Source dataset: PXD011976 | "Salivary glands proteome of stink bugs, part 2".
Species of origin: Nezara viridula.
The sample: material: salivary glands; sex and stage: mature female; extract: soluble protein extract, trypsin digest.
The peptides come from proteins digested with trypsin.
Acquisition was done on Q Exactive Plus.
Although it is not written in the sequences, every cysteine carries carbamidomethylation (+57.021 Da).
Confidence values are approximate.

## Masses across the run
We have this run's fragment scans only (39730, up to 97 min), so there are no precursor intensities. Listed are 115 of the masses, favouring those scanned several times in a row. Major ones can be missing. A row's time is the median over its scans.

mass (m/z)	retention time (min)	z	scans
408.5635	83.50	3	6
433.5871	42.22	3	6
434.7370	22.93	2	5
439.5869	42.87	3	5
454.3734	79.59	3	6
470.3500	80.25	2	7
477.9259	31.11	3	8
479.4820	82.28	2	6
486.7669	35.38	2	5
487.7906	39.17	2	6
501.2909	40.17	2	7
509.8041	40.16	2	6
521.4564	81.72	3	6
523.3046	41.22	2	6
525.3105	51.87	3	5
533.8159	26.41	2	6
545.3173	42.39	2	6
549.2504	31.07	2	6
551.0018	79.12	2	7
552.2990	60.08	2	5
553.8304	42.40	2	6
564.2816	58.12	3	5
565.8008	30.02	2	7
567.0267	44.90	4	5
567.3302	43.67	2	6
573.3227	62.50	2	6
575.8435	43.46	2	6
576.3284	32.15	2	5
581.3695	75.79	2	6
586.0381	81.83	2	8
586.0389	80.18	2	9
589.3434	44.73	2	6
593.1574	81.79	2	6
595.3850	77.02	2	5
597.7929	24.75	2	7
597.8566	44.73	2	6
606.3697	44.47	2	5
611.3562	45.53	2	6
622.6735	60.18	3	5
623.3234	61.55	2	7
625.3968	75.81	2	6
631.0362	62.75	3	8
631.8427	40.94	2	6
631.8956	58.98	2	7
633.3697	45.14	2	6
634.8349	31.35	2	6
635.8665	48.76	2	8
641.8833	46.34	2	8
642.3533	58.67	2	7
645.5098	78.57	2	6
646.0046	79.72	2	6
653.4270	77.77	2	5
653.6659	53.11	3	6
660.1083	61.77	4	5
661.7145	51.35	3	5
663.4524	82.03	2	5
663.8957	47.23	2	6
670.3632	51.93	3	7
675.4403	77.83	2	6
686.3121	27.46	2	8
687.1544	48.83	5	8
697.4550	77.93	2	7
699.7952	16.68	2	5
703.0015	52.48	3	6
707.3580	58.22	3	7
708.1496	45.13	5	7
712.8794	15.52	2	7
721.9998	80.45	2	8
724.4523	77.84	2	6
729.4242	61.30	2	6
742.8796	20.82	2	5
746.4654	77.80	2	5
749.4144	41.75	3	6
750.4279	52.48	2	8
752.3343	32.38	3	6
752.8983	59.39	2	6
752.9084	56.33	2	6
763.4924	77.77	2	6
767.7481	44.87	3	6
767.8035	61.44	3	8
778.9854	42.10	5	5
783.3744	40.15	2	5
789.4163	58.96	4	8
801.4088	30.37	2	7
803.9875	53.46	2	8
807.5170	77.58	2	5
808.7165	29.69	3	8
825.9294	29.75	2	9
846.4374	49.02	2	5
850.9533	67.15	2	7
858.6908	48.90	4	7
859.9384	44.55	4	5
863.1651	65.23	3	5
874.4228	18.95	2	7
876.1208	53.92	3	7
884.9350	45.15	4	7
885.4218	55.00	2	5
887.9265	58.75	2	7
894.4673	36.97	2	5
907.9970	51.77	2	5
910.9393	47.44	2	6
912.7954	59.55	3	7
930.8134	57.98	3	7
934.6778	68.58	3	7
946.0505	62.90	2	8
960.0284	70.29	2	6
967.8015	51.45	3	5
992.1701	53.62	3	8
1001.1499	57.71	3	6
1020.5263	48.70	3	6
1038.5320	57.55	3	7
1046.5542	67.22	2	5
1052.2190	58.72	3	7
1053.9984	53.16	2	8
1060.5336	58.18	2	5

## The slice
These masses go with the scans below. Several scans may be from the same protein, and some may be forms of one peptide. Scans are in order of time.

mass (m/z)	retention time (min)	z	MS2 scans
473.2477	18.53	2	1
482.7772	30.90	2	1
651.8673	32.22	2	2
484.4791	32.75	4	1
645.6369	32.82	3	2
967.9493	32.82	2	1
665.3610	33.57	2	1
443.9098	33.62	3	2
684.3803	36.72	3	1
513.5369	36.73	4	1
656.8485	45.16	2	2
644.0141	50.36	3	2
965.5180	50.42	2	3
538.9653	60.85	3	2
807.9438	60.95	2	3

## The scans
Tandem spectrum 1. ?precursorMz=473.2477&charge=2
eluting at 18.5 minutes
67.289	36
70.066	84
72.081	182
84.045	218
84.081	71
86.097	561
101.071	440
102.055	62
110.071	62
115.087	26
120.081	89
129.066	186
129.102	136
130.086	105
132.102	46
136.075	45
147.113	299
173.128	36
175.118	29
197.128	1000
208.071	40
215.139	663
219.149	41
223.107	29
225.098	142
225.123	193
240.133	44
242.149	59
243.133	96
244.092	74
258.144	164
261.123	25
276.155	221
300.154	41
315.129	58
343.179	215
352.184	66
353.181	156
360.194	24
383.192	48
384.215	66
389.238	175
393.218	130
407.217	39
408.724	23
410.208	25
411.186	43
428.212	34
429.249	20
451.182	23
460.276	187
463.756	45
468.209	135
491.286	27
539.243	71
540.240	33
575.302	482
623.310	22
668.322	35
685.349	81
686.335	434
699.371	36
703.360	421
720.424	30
Assignments:
y1 +K	147.113
y2 +E	276.155
y3 +L	389.238
y4 +A	460.276
y5 +D	575.302
y6 +Q	703.360
y6²⁺	352.184
y7²⁺ +I	408.724
b2 +EI	243.133
y1-H2O	129.102
y1-NH3	130.086
y2-H2O	258.144
y6-H2O	685.349
y6-NH3	686.335
y6-H2O²⁺	343.179
b2-H2O	225.123
b3-H2O	353.181
b4-H2O	468.209
b5-H2O	539.243
a1	102.055
a2	215.139
int(IQ)	242.149
int(QD)	244.092
int(DAL)	300.154
int(QDA)	315.129
int(IQDA)	428.212
imm(E-H2O)	84.045
imm(K-NH3)	84.081
imm(L/I)	86.097
imm(Q)	101.071
Leading candidate: EIQDALEK
ID confidence: very strong
Alternatives: n/a

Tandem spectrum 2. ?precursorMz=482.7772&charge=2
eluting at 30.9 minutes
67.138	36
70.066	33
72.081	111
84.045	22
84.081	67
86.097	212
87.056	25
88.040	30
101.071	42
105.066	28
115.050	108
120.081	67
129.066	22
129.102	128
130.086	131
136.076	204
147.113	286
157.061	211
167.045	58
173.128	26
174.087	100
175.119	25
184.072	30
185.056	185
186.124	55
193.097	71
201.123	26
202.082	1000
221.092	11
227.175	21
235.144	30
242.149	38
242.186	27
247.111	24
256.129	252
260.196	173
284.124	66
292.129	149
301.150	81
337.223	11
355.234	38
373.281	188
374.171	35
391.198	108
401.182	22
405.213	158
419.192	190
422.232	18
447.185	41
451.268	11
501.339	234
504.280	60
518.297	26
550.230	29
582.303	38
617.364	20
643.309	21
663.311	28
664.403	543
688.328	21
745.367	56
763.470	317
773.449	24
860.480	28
Assignments:
y1 +K	147.113
y2 +L	260.196
y3 +L	373.281
y4 +Q	501.339
y5 +Y	664.403
y6 +V	763.470
b2 +SN	202.082
b3 +V	301.150
y1-H2O	129.102
y1-NH3	130.086
y2-H2O	242.186
y7-NH3	860.480
b2-H2O	184.072
b2-NH3	185.056
b3-NH3	284.124
b4-NH3	447.185
b6-NH3	688.328
a2	174.087
int(LL)	227.175
int(QL)	242.149
int(YQ)	292.129
int(QLL)	355.234
int(VYQ)	391.198
int(YQL)	405.213
int(VYQL)	504.280
int(YQLL)	518.297
imm(V)	72.081
imm(Q-NH3)	84.045
imm(K-NH3)	84.081
imm(L/I)	86.097
imm(N)	87.056
imm(Q)	101.071
imm(Y)	136.076
Leading candidate: SNVYQLLK
ID confidence: very strong
Alternatives: n/a

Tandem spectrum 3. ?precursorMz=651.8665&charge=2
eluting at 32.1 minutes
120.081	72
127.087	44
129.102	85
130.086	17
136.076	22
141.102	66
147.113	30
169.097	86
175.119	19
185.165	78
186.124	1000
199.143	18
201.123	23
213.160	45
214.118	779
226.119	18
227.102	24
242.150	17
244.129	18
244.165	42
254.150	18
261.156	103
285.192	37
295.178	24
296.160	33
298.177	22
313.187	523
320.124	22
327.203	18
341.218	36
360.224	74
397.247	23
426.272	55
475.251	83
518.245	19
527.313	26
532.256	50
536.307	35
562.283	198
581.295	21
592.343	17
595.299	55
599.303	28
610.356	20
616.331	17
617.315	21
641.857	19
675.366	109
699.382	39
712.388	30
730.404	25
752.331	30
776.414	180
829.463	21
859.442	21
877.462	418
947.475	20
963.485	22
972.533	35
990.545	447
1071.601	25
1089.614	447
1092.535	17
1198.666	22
Assignments:
y1 +K	147.113
y2 +N	261.156
y3 +V	360.224
y4 +D	475.251
y5 +S	562.283
y6 +I	675.366
y7 +T	776.414
y8 +T	877.462
y9 +L	990.545
y10 +V	1089.614
b2 +NV	214.118
b3 +V	313.187
b4 +L	426.272
b5 +T	527.313
y1-H2O	129.102
y1-NH3	130.086
y2-NH3	244.129
y9-H2O	972.533
y10-H2O	1071.601
y10-H2O²⁺	536.307
b3-H2O	295.178
b3-NH3	296.160
b6-H2O	610.356
a2	186.124
a3	285.192
int(VL-CO)	185.165
int(VV)	199.143
int(IS)	201.123
int(VL)	213.160
Leading candidate: NVVLTTISDVNK
ID confidence: very strong
Alternatives: n/a

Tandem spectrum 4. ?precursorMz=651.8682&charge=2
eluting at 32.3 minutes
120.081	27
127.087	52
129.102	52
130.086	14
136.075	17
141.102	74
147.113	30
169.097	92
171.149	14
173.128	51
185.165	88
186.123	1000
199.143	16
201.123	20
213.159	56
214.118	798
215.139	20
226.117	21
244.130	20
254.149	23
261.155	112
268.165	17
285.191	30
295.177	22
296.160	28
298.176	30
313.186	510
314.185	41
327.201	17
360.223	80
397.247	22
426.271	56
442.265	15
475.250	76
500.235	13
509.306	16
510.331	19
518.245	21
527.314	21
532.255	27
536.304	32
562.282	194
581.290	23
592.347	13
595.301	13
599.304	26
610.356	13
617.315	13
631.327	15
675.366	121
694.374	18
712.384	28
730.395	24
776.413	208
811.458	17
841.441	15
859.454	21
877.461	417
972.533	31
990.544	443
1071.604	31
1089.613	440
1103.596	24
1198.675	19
The same precursor as scan 3 and at about the same time. Recurring here: that scan's y3, y4, y5, y6, y7, y8, y9 and y10.
Assignments:
y1 +K	147.113
y2 +N	261.155
y3 +V	360.223
y4 +D	475.250
y5 +S	562.282
y6 +I	675.366
y7 +T	776.413
y8 +T	877.461
y9 +L	990.544
y10 +V	1089.613
b2 +NV	214.118
b3 +V	313.186
b4 +L	426.271
b5 +T	527.314
y1-H2O	129.102
y1-NH3	130.086
y2-NH3	244.130
y8-H2O	859.454
y9-H2O	972.533
y10-H2O	1071.604
y10-H2O²⁺	536.304
b3-H2O	295.177
b3-NH3	296.160
b5-H2O	509.306
b6-H2O	610.356
b8-NH3	811.458
a2	186.123
a3	285.191
int(VV-CO)	171.149
int(IS-CO)	173.128
int(VL-CO)	185.165
int(VV)	199.143
int(IS)	201.123
int(VL)	213.159
int(LT)	215.139
Leading candidate: NVVLTTISDVNK
ID confidence: very strong
Alternatives: n/a

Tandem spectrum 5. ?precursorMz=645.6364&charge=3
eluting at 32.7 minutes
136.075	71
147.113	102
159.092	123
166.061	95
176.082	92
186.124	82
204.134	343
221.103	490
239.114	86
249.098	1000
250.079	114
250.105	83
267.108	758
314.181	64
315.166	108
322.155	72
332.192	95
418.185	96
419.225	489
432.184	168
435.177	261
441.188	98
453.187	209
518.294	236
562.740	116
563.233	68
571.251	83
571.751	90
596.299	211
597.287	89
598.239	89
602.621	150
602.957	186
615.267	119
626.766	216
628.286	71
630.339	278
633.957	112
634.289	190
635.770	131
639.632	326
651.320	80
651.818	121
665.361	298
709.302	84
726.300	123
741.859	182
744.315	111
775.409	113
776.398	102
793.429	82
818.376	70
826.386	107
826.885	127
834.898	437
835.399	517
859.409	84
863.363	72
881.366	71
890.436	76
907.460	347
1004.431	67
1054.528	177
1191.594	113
Assignments:
y1 +K	147.113
y2 +G	204.134
y3 +Q	332.192
y4 +S	419.225
y5 +V	518.294
y6 +F	665.361
y7 +Q	793.429
y8 +N	907.460
y9 +F	1054.528
y10 +H	1191.594
y10²⁺	596.299
y12²⁺ +YQ	741.859
y13²⁺ +W	834.898
y14³⁺ +H	602.621
b2 +EH	267.108
b3 +W	453.187
b5 +YQ	744.315
b6 +H	881.366
b6²⁺	441.188
b9²⁺ +FNQ	635.770
b10²⁺ +F	709.302
y2-H2O	186.124
y3-H2O	314.181
y3-NH3	315.166
y7-H2O	775.409
y7-NH3	776.398
y8-NH3	890.436
y11-H2O²⁺	651.320
y11-NH3²⁺	651.818
y13-NH3²⁺	826.386
b2-H2O	249.098
b3-H2O	435.177
b4-H2O	598.239
b5-H2O	726.300
b6-H2O	863.363
b6-H2O²⁺	432.184
b8-H2O²⁺	562.740
b8-NH3²⁺	563.233
b9-H2O²⁺	626.766
a2	239.114
prec-H2O³⁺	639.632
int(HWYQ)	615.267
imm(Y)	136.075
imm(W)	159.092
y14³⁺+i	602.957
y13-NH3²⁺+i	826.885
y13²⁺+i	835.399
Leading candidate: EHWYQHFNQFVSQGK
ID confidence: very strong
Alternatives: n/a

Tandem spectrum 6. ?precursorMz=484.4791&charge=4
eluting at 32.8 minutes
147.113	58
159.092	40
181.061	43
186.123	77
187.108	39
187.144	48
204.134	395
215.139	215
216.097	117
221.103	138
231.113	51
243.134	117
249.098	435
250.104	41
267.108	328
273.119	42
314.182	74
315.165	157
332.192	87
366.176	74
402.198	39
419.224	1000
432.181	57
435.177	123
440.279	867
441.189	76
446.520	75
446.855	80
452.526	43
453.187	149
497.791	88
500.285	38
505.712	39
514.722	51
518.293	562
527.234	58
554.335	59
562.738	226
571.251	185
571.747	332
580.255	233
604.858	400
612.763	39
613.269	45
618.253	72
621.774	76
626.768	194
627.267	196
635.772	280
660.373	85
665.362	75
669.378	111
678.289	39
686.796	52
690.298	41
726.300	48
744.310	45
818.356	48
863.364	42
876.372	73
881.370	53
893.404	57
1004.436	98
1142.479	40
Same neutral mass as scan 5, in a different charge state and at about the same time. Shared peaks include that scan's b6²⁺, b9²⁺, y1, y2, y3, y4, y5 and y6.
Assignments:
y1 +K	147.113
y2 +G	204.134
y3 +Q	332.192
y4 +S	419.224
y5 +V	518.293
y6 +F	665.362
b2 +EH	267.108
b3 +W	453.187
b5 +YQ	744.310
b6 +H	881.370
b6²⁺	441.189
b7²⁺ +F	514.722
b8 +N	1142.479
b8²⁺	571.747
b9²⁺ +Q	635.772
y2-H2O	186.123
y2-NH3	187.108
y3-H2O	314.182
y3-NH3	315.165
y4-NH3	402.198
y5-H2O	500.285
b2-H2O	249.098
b3-H2O	435.177
b5-H2O	726.300
b6-H2O	863.364
b6-H2O²⁺	432.181
b7-H2O²⁺	505.712
b8-H2O²⁺	562.738
b9-H2O²⁺	626.768
int(SQ)	216.097
int(SQG)	273.119
int(QHFN)	527.234
imm(W)	159.092
b9-H2O²⁺+i	627.267
Leading candidate: EHWYQHFNQFVSQGK
ID confidence: very strong
Alternatives: n/a

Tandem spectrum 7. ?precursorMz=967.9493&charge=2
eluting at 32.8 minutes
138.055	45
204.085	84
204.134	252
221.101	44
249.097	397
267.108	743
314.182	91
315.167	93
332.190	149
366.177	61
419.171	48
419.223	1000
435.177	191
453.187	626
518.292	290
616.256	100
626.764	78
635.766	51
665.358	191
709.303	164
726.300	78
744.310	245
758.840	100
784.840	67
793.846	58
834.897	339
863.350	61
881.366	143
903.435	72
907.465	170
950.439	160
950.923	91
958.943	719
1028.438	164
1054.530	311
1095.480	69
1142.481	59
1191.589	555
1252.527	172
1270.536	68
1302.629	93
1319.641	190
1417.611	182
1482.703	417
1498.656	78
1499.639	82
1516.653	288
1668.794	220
Same neutral mass as scan 6, in a different charge state and at about the same time. The peaks in common include scan 6's b6, b8, b9²⁺, y2, y3, y4, y5 and y6.
Assignments:
y2 +GK	204.134
y3 +Q	332.190
y4 +S	419.223
y5 +V	518.292
y6 +F	665.358
y8 +NQ	907.465
y9 +F	1054.530
y10 +H	1191.589
y11 +Q	1319.641
y12 +Y	1482.703
y13 +W	1668.794
y13²⁺	834.897
y14²⁺ +H	903.435
b2 +EH	267.108
b3 +W	453.187
b4 +Y	616.256
b5 +Q	744.310
b6 +H	881.366
b7 +F	1028.438
b8 +N	1142.481
b9 +Q	1270.536
b9²⁺	635.766
b10 +F	1417.611
b10²⁺	709.303
b11 +V	1516.653
b11²⁺	758.840
y3-H2O	314.182
y3-NH3	315.167
y11-NH3	1302.629
b2-H2O	249.097
b3-H2O	435.177
b5-H2O	726.300
b6-H2O	863.350
b9-H2O	1252.527
b9-H2O²⁺	626.764
b11-H2O	1498.656
b11-NH3	1499.639
b12-NH3²⁺	793.846
prec-H2O²⁺	958.943
Leading candidate: EHWYQHFNQFVSQGK
ID confidence: very strong
Alternatives: n/a

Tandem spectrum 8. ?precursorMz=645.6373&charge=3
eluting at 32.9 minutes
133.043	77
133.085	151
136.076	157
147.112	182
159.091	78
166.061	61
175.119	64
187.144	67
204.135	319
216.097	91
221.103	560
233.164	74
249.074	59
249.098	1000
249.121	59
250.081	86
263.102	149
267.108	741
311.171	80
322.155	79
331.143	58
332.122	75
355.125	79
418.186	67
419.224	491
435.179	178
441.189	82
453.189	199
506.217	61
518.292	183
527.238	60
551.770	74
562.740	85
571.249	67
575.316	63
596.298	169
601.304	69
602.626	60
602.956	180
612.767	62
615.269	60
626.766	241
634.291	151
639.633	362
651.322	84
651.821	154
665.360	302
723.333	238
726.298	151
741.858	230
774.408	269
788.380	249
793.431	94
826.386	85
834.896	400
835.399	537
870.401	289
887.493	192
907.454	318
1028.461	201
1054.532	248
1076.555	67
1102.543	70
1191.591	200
The same precursor as scan 5 and at about the same time. Shared peaks include that scan's y5, y6, y8, y9, y10, y10²⁺, y12²⁺ and y13²⁺.
Assignments:
y1 +K	147.112
y2 +G	204.135
y4 +SQ	419.224
y5 +V	518.292
y6 +F	665.360
y8 +NQ	907.454
y9 +F	1054.532
y10 +H	1191.591
y10²⁺	596.298
y12²⁺ +YQ	741.858
y13²⁺ +W	834.896
b2 +EH	267.108
b3 +W	453.189
b6²⁺ +YQH	441.189
y11-H2O²⁺	651.322
y11-NH3²⁺	651.821
y13-NH3²⁺	826.386
b2-H2O	249.098
b3-H2O	435.179
b5-H2O	726.298
b8-H2O²⁺	562.740
b9-H2O²⁺	626.766
prec-H2O³⁺	639.633
int(SQ)	216.097
int(QHFN)	527.238
int(HWYQ)	615.269
imm(Y)	136.076
imm(W)	159.091
y13²⁺+i	835.399
Leading candidate: EHWYQHFNQFVSQGK
ID confidence: very strong
Alternatives: n/a
Further peaks fit a co-eluting peptide: GLCAIAQAESLR (2+), giving y1 175.119, b3 331.143, y5 575.316, y7 774.408, y8 887.493

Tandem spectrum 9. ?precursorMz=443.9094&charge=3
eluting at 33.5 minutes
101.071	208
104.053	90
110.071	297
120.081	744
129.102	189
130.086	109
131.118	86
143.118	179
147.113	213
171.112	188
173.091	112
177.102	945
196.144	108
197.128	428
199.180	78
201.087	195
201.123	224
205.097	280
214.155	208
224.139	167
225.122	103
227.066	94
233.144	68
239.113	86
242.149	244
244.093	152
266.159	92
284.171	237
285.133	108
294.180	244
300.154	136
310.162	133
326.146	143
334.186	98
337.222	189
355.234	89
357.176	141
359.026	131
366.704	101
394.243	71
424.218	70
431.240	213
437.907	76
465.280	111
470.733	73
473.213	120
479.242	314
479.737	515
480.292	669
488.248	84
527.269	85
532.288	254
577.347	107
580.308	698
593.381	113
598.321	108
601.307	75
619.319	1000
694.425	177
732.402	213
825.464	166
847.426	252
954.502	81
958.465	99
Assignments:
y1 +K	147.113
y2 +F	294.180
y3 +H	431.240
y4 +T	532.288
y5 +S	619.319
y5²⁺	310.162
y6 +L	732.402
y6²⁺	366.704
y7 +D	847.426
y7²⁺	424.218
y8²⁺ +Q	488.248
b2 +QL	242.149
b3 +I	355.234
b5 +QD	598.321
y1-H2O	129.102
y1-NH3	130.086
y5-H2O	601.307
y8-NH3	958.465
y8-H2O²⁺	479.242
y8-NH3²⁺	479.737
b2-H2O	224.139
b2-NH3	225.122
b3-H2O	337.222
b4-H2O	465.280
b5-H2O	580.308
a1	101.071
a2	214.155
prec-H2O³⁺	437.907
int(LS)	201.123
int(TH)	239.113
int(QD)	244.093
int(HF)	285.133
int(STH)	326.146
int(IQD)	357.176
int(STHF)	473.213
imm(H)	110.071
imm(F)	120.081
Leading candidate: QLIQDLSTHFK
ID confidence: very strong
Alternatives: n/a

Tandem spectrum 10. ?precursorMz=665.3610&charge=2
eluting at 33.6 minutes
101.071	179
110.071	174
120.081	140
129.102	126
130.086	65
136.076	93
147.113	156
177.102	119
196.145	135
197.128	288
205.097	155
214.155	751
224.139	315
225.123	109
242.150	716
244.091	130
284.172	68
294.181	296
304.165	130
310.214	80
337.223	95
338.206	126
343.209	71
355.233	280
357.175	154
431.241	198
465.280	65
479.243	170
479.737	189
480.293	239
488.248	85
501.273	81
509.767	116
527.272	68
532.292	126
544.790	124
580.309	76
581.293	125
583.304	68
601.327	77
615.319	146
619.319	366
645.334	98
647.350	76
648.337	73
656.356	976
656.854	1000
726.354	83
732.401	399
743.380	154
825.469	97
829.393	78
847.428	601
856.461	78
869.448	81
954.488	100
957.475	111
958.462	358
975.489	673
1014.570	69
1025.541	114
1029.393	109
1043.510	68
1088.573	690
The same neutral mass as scan 9, at another charge and at about the same time. Shared peaks include scan 9's y1, y2, y3, y4, y5, y6, y7 and y8²⁺.
Assignments:
y1 +K	147.113
y2 +F	294.181
y3 +H	431.241
y4 +T	532.292
y5 +S	619.319
y6 +L	732.401
y7 +D	847.428
y8 +Q	975.489
y8²⁺	488.248
y9 +I	1088.573
y9²⁺	544.790
y10²⁺ +L	601.327
b2 +QL	242.150
b3 +I	355.233
y1-H2O	129.102
y1-NH3	130.086
y8-H2O	957.475
y8-NH3	958.462
y8-H2O²⁺	479.243
y8-NH3²⁺	479.737
b2-H2O	224.139
b2-NH3	225.123
b3-H2O	337.223
b3-NH3	338.206
b4-H2O	465.280
b5-H2O	580.309
b5-NH3	581.293
b9-H2O²⁺	509.767
b10-H2O²⁺	583.304
a1	101.071
a2	214.155
prec-H2O²⁺	656.356
prec-NH3²⁺	656.854
int(QD)	244.091
int(IQD)	357.175
imm(H)	110.071
imm(F)	120.081
Leading candidate: QLIQDLSTHFK
ID confidence: very strong
Alternatives: n/a

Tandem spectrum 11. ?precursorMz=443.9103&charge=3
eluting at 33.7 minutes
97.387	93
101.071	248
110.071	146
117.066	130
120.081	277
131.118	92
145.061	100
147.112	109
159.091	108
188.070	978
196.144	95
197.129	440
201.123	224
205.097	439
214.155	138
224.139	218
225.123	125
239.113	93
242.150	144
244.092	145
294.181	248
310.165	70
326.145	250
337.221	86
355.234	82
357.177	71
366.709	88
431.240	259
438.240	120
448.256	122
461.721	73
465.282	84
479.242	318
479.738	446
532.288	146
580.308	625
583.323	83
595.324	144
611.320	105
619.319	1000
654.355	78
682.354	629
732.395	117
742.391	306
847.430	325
Same neutral mass as scan 10, at another charge and at about the same time. Recurring here: that scan's b2, b3, y1, y2, y3, y4, y5 and y7.
Assignments:
y1 +K	147.112
y2 +F	294.181
y3 +H	431.240
y4 +T	532.288
y5 +S	619.319
y5²⁺	310.165
y6²⁺ +L	366.709
y7 +D	847.430
b2 +QL	242.150
b3 +I	355.234
y8-H2O²⁺	479.242
y8-NH3²⁺	479.738
b2-H2O	224.139
b2-NH3	225.123
b3-H2O	337.221
b4-H2O	465.282
b5-H2O	580.308
a1	101.071
a2	214.155
int(LS)	201.123
int(TH)	239.113
int(QD)	244.092
int(STH)	326.145
int(IQD)	357.177
imm(H)	110.071
imm(F)	120.081
Leading candidate: QLIQDLSTHFK
ID confidence: very strong
Alternatives: n/a

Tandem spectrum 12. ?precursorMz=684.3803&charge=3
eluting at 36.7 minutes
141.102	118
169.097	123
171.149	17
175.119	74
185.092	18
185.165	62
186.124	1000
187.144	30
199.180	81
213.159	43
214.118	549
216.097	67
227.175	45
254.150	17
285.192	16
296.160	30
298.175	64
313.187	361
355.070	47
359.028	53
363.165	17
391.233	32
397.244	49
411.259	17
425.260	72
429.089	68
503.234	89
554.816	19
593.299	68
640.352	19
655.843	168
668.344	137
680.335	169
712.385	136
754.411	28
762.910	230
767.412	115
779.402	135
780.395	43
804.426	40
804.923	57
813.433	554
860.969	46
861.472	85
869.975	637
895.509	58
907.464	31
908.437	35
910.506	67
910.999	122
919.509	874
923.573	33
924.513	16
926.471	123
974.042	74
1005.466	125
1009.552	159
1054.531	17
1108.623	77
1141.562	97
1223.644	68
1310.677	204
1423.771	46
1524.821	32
Relative to scan 4, this peptide measures about 748.40 Da heavier. Recurring here: scan 4's b2 and b3. Shifted by that mass: that scan's y1 to 895.509 (y7 here), y2 to 1009.552 (y8 here), y3 to 1108.623 (y9 here), y4 to 1223.644 (y10 here), y5 to 1310.677 (y11 here).
Assignments:
y1 +R	175.119
y3 +HI	425.260
y5 +NE	668.344
y6 +V	767.412
y7 +K	895.509
y8 +N	1009.552
y9 +V	1108.623
y9²⁺	554.816
y10 +D	1223.644
y11 +S	1310.677
y11²⁺	655.843
y12 +I	1423.771
y12²⁺	712.385
y13 +T	1524.821
y13²⁺	762.910
y14²⁺ +T	813.433
y15²⁺ +L	869.975
y16²⁺ +V	919.509
b2 +NV	214.118
b3 +V	313.187
y14-H2O²⁺	804.426
y15-H2O²⁺	860.969
y15-NH3²⁺	861.472
y16-H2O²⁺	910.506
y16-NH3²⁺	910.999
b3-NH3	296.160
b9-NH3	926.471
b15-H2O²⁺	804.923
a2	186.124
a3	285.192
int(VL-CO)	185.165
int(VL)	213.159
Leading candidate: NVVLTTISDVNKVNEHIR
ID confidence: very strong
Alternatives: n/a

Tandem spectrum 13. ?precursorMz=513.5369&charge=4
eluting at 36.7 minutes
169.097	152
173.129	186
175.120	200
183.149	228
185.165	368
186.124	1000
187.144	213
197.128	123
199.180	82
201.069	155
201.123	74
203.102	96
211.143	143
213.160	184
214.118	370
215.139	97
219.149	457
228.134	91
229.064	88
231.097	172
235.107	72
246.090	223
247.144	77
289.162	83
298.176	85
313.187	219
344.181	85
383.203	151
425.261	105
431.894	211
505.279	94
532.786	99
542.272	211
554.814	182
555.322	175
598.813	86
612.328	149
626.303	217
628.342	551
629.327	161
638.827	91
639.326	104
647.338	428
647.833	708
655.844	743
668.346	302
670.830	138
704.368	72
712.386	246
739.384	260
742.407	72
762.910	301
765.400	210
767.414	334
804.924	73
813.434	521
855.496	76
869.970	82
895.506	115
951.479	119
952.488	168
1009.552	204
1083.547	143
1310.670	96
The same neutral mass as scan 12, at another charge and at about the same time. The peaks in common include scan 12's y8, y9²⁺, y11, y11²⁺, y12²⁺, y13²⁺, y14²⁺ and y15²⁺.
Assignments:
y1 +R	175.120
y3 +HI	425.261
y5 +NE	668.346
y6 +V	767.414
y7 +K	895.506
y8 +N	1009.552
y8²⁺	505.279
y9²⁺ +V	554.814
y10²⁺ +D	612.328
y11 +S	1310.670
y11²⁺	655.844
y12²⁺ +I	712.386
y13²⁺ +T	762.910
y14²⁺ +T	813.434
y15²⁺ +L	869.970
b2 +NV	214.118
b3 +V	313.187
a2	186.124
int(IS-CO)	173.129
int(VL-CO)	185.165
int(LT-CO)	187.144
int(LT-H2O)	197.128
int(IS)	201.123
int(TT)	203.102
int(VL)	213.160
int(LT)	215.139
Leading candidate: NVVLTTISDVNKVNEHIR
ID confidence: very strong
Alternatives: n/a

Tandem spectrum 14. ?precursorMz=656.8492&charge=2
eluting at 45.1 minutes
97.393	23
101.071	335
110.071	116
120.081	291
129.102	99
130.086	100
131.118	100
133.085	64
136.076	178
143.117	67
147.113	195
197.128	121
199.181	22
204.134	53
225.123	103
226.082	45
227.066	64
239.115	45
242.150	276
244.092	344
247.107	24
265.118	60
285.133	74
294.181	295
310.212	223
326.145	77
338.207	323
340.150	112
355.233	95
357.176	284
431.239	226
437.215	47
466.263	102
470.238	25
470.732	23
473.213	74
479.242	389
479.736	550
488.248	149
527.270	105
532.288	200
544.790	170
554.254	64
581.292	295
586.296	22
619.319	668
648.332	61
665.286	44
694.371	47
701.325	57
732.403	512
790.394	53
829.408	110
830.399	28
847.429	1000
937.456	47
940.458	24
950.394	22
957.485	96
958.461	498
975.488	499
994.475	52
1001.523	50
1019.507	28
Relative to scan 9, this peptide measures about 17.02 Da lighter. Shared peaks include scan 9's y1, y2, y3, y4, y5, y6, y7 and y8²⁺. Moved by the same mass: that scan's b2 to 225.123, b3 to 338.207, b5 to 581.292.
Assignments:
y1 +K	147.113
y2 +F	294.181
y3 +H	431.239
y4 +T	532.288
y5 +S	619.319
y6 +L	732.403
y7 +D	847.429
y8 +Q	975.488
y8²⁺	488.248
y9²⁺ +I	544.790
b2 +(pyro)-QL	225.123
b3 +I	338.207
b4 +Q	466.263
b5 +D	581.292
b6 +L	694.371
b9 +STH	1019.507
y1-H2O	129.102
y1-NH3	130.086
y7-NH3	830.399
y8-H2O	957.485
y8-NH3	958.461
y8-H2O²⁺	479.242
y8-NH3²⁺	479.736
a2	197.128
a3	310.212
prec-NH3²⁺	648.332
int(TH)	239.115
int(IQ)	242.150
int(QD)	244.092
int(HF)	285.133
int(STH)	326.145
int(LIQ)	355.233
int(IQD)	357.176
int(STHF)	473.213
imm(Q)	101.071
imm(H)	110.071
imm(F)	120.081
Leading candidate: (pyro)-QLIQDLSTHFK
ID confidence: very strong
Alternatives: n/a

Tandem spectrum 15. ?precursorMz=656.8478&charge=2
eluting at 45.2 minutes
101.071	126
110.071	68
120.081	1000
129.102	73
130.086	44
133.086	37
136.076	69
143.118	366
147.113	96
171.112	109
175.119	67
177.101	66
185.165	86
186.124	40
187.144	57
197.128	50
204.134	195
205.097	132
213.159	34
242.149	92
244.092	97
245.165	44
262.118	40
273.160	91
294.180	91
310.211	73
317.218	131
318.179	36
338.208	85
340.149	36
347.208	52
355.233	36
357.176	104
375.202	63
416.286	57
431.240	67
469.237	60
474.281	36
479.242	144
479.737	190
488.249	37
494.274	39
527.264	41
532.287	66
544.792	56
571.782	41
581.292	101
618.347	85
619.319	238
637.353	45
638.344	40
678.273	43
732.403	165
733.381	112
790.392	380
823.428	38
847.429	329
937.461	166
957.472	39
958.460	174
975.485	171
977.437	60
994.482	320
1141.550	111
Same precursor as scan 14 and at about the same time. Shared peaks include that scan's y3, y4, y5, y6, y7, y8, y8²⁺ and y9²⁺.
Assignments:
y1 +K	147.113
y2 +F	294.180
y3 +H	431.240
y4 +T	532.287
y5 +S	619.319
y6 +L	732.403
y7 +D	847.429
y8 +Q	975.485
y8²⁺	488.249
y9²⁺ +I	544.792
b3 +(pyro)-QLI	338.208
b5 +QD	581.292
y1-H2O	129.102
y1-NH3	130.086
y8-H2O	957.472
y8-NH3	958.460
y8-H2O²⁺	479.242
y8-NH3²⁺	479.737
a2	197.128
a3	310.211
int(IQ)	242.149
int(QD)	244.092
int(LIQ)	355.233
int(IQD)	357.176
imm(Q)	101.071
imm(H)	110.071
imm(F)	120.081
Leading candidate: (pyro)-QLIQDLSTHFK
ID confidence: very strong
Alternatives: n/a

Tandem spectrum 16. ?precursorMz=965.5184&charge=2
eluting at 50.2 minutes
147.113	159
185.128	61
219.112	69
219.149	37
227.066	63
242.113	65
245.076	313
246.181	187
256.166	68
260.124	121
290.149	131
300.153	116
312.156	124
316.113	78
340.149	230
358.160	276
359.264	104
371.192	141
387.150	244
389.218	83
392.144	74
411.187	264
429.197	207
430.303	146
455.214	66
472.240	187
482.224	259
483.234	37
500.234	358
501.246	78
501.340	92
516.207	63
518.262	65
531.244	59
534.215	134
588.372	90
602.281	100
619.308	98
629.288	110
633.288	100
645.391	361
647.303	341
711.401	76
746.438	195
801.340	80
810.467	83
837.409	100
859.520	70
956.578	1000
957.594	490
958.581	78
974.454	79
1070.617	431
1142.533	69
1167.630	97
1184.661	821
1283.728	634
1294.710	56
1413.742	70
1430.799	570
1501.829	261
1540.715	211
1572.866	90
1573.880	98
Assignments:
y1 +K	147.113
y2 +V	246.181
y3 +L	359.264
y4 +A	430.303
y5 +A	501.340
y6 +S	588.372
y7 +G	645.391
y8 +T	746.438
y9 +L	859.520
y10 +P	956.578
y11 +N	1070.617
y12 +N	1184.661
y13 +V	1283.728
y14 +F	1430.799
y15 +A	1501.829
y16 +A	1572.866
b2 +ED	245.076
b3 +I	358.160
b4 +A	429.197
b5 +A	500.234
b6 +F	647.303
b9 +VNN	974.454
y12-NH3	1167.630
b2-H2O	227.066
b3-H2O	340.149
b4-H2O	411.187
b5-H2O	482.224
b6-H2O	629.288
a5	472.240
a6	619.308
int(IA)	185.128
int(AF)	219.112
int(IAA)	256.166
int(AAF)	290.149
int(DIA)	300.153
int(DIAA)	371.192
int(AAFV)	389.218
y16+i	1573.880
Leading candidate: EDIAAFVNNPLTGSAALVK
ID confidence: very strong
Alternatives: n/a

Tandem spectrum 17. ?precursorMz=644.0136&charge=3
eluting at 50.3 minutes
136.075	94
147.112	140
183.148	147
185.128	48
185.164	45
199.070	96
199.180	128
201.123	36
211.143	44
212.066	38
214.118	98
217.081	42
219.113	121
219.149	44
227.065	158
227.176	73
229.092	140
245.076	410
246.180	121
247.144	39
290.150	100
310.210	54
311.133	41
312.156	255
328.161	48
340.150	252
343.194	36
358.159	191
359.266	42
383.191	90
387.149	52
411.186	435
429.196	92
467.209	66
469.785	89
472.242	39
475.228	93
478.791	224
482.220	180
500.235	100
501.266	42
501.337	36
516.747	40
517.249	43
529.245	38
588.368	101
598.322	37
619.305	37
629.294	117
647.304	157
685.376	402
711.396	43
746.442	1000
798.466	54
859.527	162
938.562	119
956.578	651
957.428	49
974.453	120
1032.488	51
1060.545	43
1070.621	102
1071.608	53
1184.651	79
The same neutral mass as scan 16, at another charge and at about the same time. The peaks in common include scan 16's y3, y5, y6, y8, y9, y10, y11 and y12.
Assignments:
y1 +K	147.112
y2 +V	246.180
y3 +L	359.266
y5 +AA	501.337
y6 +S	588.368
y8 +TG	746.442
y9 +L	859.527
y10 +P	956.578
y10²⁺	478.791
y11 +N	1070.621
y12 +N	1184.651
b2 +ED	245.076
b3 +I	358.159
b4 +A	429.196
b5 +A	500.235
b6 +F	647.304
b9 +VNN	974.453
y10-H2O	938.562
y10-H2O²⁺	469.785
b2-H2O	227.065
b3-H2O	340.150
b4-H2O	411.186
b5-H2O	482.220
b6-H2O	629.294
b9-NH3	957.428
a2	217.081
a5	472.242
a6	619.305
int(PL-CO)	183.148
int(IA)	185.128
int(PL)	211.143
int(VN)	214.118
int(AF)	219.113
int(FV-CO)	219.149
int(NN)	229.092
int(FV)	247.144
int(AAF)	290.150
int(VNN)	328.161
int(SAAL)	343.194
int(FVNN)	475.228
Leading candidate: EDIAAFVNNPLTGSAALVK
ID confidence: very strong
Alternatives: n/a

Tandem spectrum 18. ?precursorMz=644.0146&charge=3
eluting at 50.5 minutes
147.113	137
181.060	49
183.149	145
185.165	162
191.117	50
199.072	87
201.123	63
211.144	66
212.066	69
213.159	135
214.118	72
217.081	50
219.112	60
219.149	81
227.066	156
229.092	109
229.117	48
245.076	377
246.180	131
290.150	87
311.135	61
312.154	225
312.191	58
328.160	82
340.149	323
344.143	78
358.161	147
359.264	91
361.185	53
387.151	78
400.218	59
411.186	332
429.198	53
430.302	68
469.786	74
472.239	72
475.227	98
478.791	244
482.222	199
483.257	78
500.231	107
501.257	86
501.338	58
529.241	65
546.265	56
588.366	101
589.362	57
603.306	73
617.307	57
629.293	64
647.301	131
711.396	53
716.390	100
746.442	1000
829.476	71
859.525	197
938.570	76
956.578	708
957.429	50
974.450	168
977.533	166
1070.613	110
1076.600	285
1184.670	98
Same neutral mass as scan 16, at another charge and at about the same time. Shared peaks include scan 16's y4, y5, y6, y8, y9, y10, y11 and y12.
Assignments:
y1 +K	147.113
y2 +V	246.180
y3 +L	359.264
y4 +A	430.302
y5 +A	501.338
y6 +S	588.366
y8 +TG	746.442
y9 +L	859.525
y10 +P	956.578
y10²⁺	478.791
y11 +N	1070.613
y12 +N	1184.670
b2 +ED	245.076
b3 +I	358.161
b4 +A	429.198
b5 +A	500.231
b6 +F	647.301
b9 +VNN	974.450
y10-H2O	938.570
y10-H2O²⁺	469.786
b2-H2O	227.066
b3-H2O	340.149
b4-H2O	411.186
b5-H2O	482.222
b6-H2O	629.293
b9-NH3	957.429
a2	217.081
a5	472.239
int(PL-CO)	183.149
int(LV-CO)	185.165
int(AF-CO)	191.117
int(DI-CO)	201.123
int(PL)	211.144
int(LV)	213.159
int(VN)	214.118
int(AF)	219.112
int(NN)	229.092
int(DI)	229.117
int(AAF)	290.150
int(PLT)	312.191
int(VNN)	328.160
int(FVN)	361.185
int(FVNN)	475.227
Leading candidate: EDIAAFVNNPLTGSAALVK
ID confidence: very strong
Alternatives: n/a

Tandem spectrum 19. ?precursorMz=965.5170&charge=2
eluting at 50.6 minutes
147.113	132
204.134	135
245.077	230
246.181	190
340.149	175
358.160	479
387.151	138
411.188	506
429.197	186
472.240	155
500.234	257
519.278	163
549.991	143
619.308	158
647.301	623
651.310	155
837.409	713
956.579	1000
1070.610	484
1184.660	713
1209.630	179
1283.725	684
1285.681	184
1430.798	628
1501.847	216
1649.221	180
Same neutral mass as scan 17, in a different charge state and at about the same time. The peaks in common include that scan's b4, b5, b6, y1, y2, y10, y11 and y12.
Assignments:
y1 +K	147.113
y2 +V	246.181
y10	956.579
y11 +N	1070.610
y12 +N	1184.660
y13 +V	1283.725
y14 +F	1430.798
y15 +A	1501.847
b2 +ED	245.077
b3 +I	358.160
b4 +A	429.197
b5 +A	500.234
b6 +F	647.301
b3-H2O	340.149
b4-H2O	411.188
a5	472.240
a6	619.308
Leading candidate: EDIAAFVNNPLTGSAALVK
ID confidence: very strong
Alternatives: n/a

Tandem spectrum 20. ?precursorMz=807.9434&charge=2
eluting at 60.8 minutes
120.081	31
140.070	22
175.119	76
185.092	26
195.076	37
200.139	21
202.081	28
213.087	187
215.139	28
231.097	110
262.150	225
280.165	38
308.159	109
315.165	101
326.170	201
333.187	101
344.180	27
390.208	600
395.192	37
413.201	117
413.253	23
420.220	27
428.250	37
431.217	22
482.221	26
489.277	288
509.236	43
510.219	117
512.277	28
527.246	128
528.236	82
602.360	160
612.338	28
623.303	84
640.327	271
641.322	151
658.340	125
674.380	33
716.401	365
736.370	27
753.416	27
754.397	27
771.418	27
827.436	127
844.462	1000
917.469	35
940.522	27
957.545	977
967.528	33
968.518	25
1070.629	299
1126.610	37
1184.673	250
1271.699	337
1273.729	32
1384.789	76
Assignments:
y1 +R	175.119
y2 +S	262.150
y3 +A	333.187
y4 +G	390.208
y5 +V	489.277
y6 +L	602.360
y7 +N	716.401
y8 +Q	844.462
y9 +I	957.545
y10 +L	1070.629
y11 +N	1184.673
y12 +S	1271.699
y13 +L	1384.789
b2 +ET	231.097
b3 +L	344.180
b4 +S	431.217
b6 +NL	658.340
b7 +I	771.418
b10 +QNL	1126.610
y8-NH3	827.436
y9-NH3	940.522
b2-H2O	213.087
b3-H2O	326.170
b4-H2O	413.201
b5-H2O	527.246
b6-H2O	640.327
b7-H2O	753.416
b7-NH3	754.397
int(SN)	202.081
int(TL)	215.139
int(LSN)	315.165
int(LSNL)	428.250
Leading candidate: ETLSNLIQNLVGASR
ID confidence: very strong
Alternatives: n/a

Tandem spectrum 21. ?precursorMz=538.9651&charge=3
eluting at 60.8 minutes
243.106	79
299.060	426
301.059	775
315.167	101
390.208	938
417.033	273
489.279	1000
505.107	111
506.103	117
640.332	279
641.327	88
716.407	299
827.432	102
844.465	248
The same neutral mass as scan 20, in a different charge state and at about the same time. Recurring here: that scan's y4, y5, y7 and y8.
Assignments:
y4	390.208
y5 +V	489.279
y7 +NL	716.407
y8 +Q	844.465
y8-NH3	827.432
b6-H2O	640.332
b6-NH3	641.327
int(LSN)	315.167
Leading candidate: ETLSNLIQNLVGASR
ID confidence: strong
Alternatives: n/a

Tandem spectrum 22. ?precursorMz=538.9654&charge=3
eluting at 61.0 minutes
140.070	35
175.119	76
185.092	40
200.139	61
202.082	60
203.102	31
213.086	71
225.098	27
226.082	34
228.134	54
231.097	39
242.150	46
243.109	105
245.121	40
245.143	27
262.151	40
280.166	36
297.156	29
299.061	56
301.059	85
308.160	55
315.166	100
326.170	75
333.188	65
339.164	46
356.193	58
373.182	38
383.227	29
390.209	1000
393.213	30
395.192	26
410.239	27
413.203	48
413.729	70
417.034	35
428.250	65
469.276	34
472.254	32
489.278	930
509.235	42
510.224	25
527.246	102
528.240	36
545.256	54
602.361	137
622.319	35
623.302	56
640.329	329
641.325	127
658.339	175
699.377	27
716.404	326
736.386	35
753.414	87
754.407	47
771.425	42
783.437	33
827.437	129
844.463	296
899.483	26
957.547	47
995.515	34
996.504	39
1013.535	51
Same precursor as scan 21 and at about the same time. Recurring here: that scan's y4, y5, y7 and y8.
Assignments:
y1 +R	175.119
y2 +S	262.151
y3 +A	333.188
y4 +G	390.209
y5 +V	489.278
y5²⁺	245.143
y6 +L	602.361
y7 +N	716.404
y8 +Q	844.463
y9 +I	957.547
b2 +ET	231.097
b5 +LSN	545.256
b6 +L	658.339
b7 +I	771.425
b8 +Q	899.483
b9 +N	1013.535
y2-NH3	245.121
y4-NH3	373.182
y5-NH3	472.254
y7-NH3	699.377
y8-NH3	827.437
y8-H2O²⁺	413.729
b2-H2O	213.086
b3-H2O	326.170
b4-H2O	413.203
b5-H2O	527.246
b6-H2O	640.329
b7-H2O	753.414
b9-H2O	995.515
b9-NH3	996.504
a2	203.102
int(NL-CO)	200.139
int(SN)	202.082
int(NL)	228.134
int(IQ)	242.150
int(QN)	243.109
int(LSN-H2O)	297.156
int(LSN)	315.166
int(IQN)	356.193
int(LSNL)	428.250
int(NLIQ)	469.276
Leading candidate: ETLSNLIQNLVGASR
ID confidence: very strong
Alternatives: n/a

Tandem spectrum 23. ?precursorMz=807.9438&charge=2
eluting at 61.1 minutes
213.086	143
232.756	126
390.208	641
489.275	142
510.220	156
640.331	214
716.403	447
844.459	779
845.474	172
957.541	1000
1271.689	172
Same neutral mass as scan 21, at another charge and at about the same time. The peaks in common include scan 21's y4, y5, y7 and y8.
Assignments:
y4	390.208
y5 +V	489.275
y7 +NL	716.403
y8 +Q	844.459
y9 +I	957.541
y12 +SNL	1271.689
b2-H2O	213.086
b6-H2O	640.331
Leading candidate: ETLSNLIQNLVGASR
ID confidence: strong
Alternatives: n/a

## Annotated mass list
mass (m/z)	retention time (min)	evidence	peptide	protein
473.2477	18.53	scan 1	EIQDALEK	Uncharacterized protein (A0A9P0MPP3)
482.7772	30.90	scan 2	SNVYQLLK	Uncharacterized protein (A0A9P0MPP3)
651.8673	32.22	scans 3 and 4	NVVLTTISDVNK	Uncharacterized protein (A0A9P0MPP3)
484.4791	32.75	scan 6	EHWYQHFNQFVSQGK	Uncharacterized protein (A0A9P0MPP3)
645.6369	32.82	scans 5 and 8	EHWYQHFNQFVSQGK	Uncharacterized protein (A0A9P0MPP3)
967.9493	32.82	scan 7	EHWYQHFNQFVSQGK	Uncharacterized protein (A0A9P0MPP3)
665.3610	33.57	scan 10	QLIQDLSTHFK	Uncharacterized protein (A0A9P0MPP3)
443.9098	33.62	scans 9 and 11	QLIQDLSTHFK	Uncharacterized protein (A0A9P0MPP3)
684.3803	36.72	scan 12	NVVLTTISDVNKVNEHIR	Uncharacterized protein (A0A9P0MPP3)
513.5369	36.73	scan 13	NVVLTTISDVNKVNEHIR	Uncharacterized protein (A0A9P0MPP3)
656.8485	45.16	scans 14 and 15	(pyro)-QLIQDLSTHFK	Uncharacterized protein (A0A9P0MPP3)
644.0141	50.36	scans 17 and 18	EDIAAFVNNPLTGSAALVK	Uncharacterized protein (A0A9P0MPP3)
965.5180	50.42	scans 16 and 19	EDIAAFVNNPLTGSAALVK	Uncharacterized protein (A0A9P0MPP3)
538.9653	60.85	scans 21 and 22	ETLSNLIQNLVGASR	Uncharacterized protein (A0A9P0MPP3)
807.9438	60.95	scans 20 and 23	ETLSNLIQNLVGASR	Uncharacterized protein (A0A9P0MPP3)

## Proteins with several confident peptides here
- Scans 1, 2, 3, 4, 5, 6, 7, 8, 9, 10, 11, 12, 13, 14, 15, 16, 17, 18, 19, 20, 21, 22 and 23: 8 peptides of Uncharacterized protein (NEZAVI_LOCUS7854, A0A9P0MPP3). These scans cover residues 44-73, 81-98, 114-128, 132-139, 165-179 and 188-195 of its 201 residues.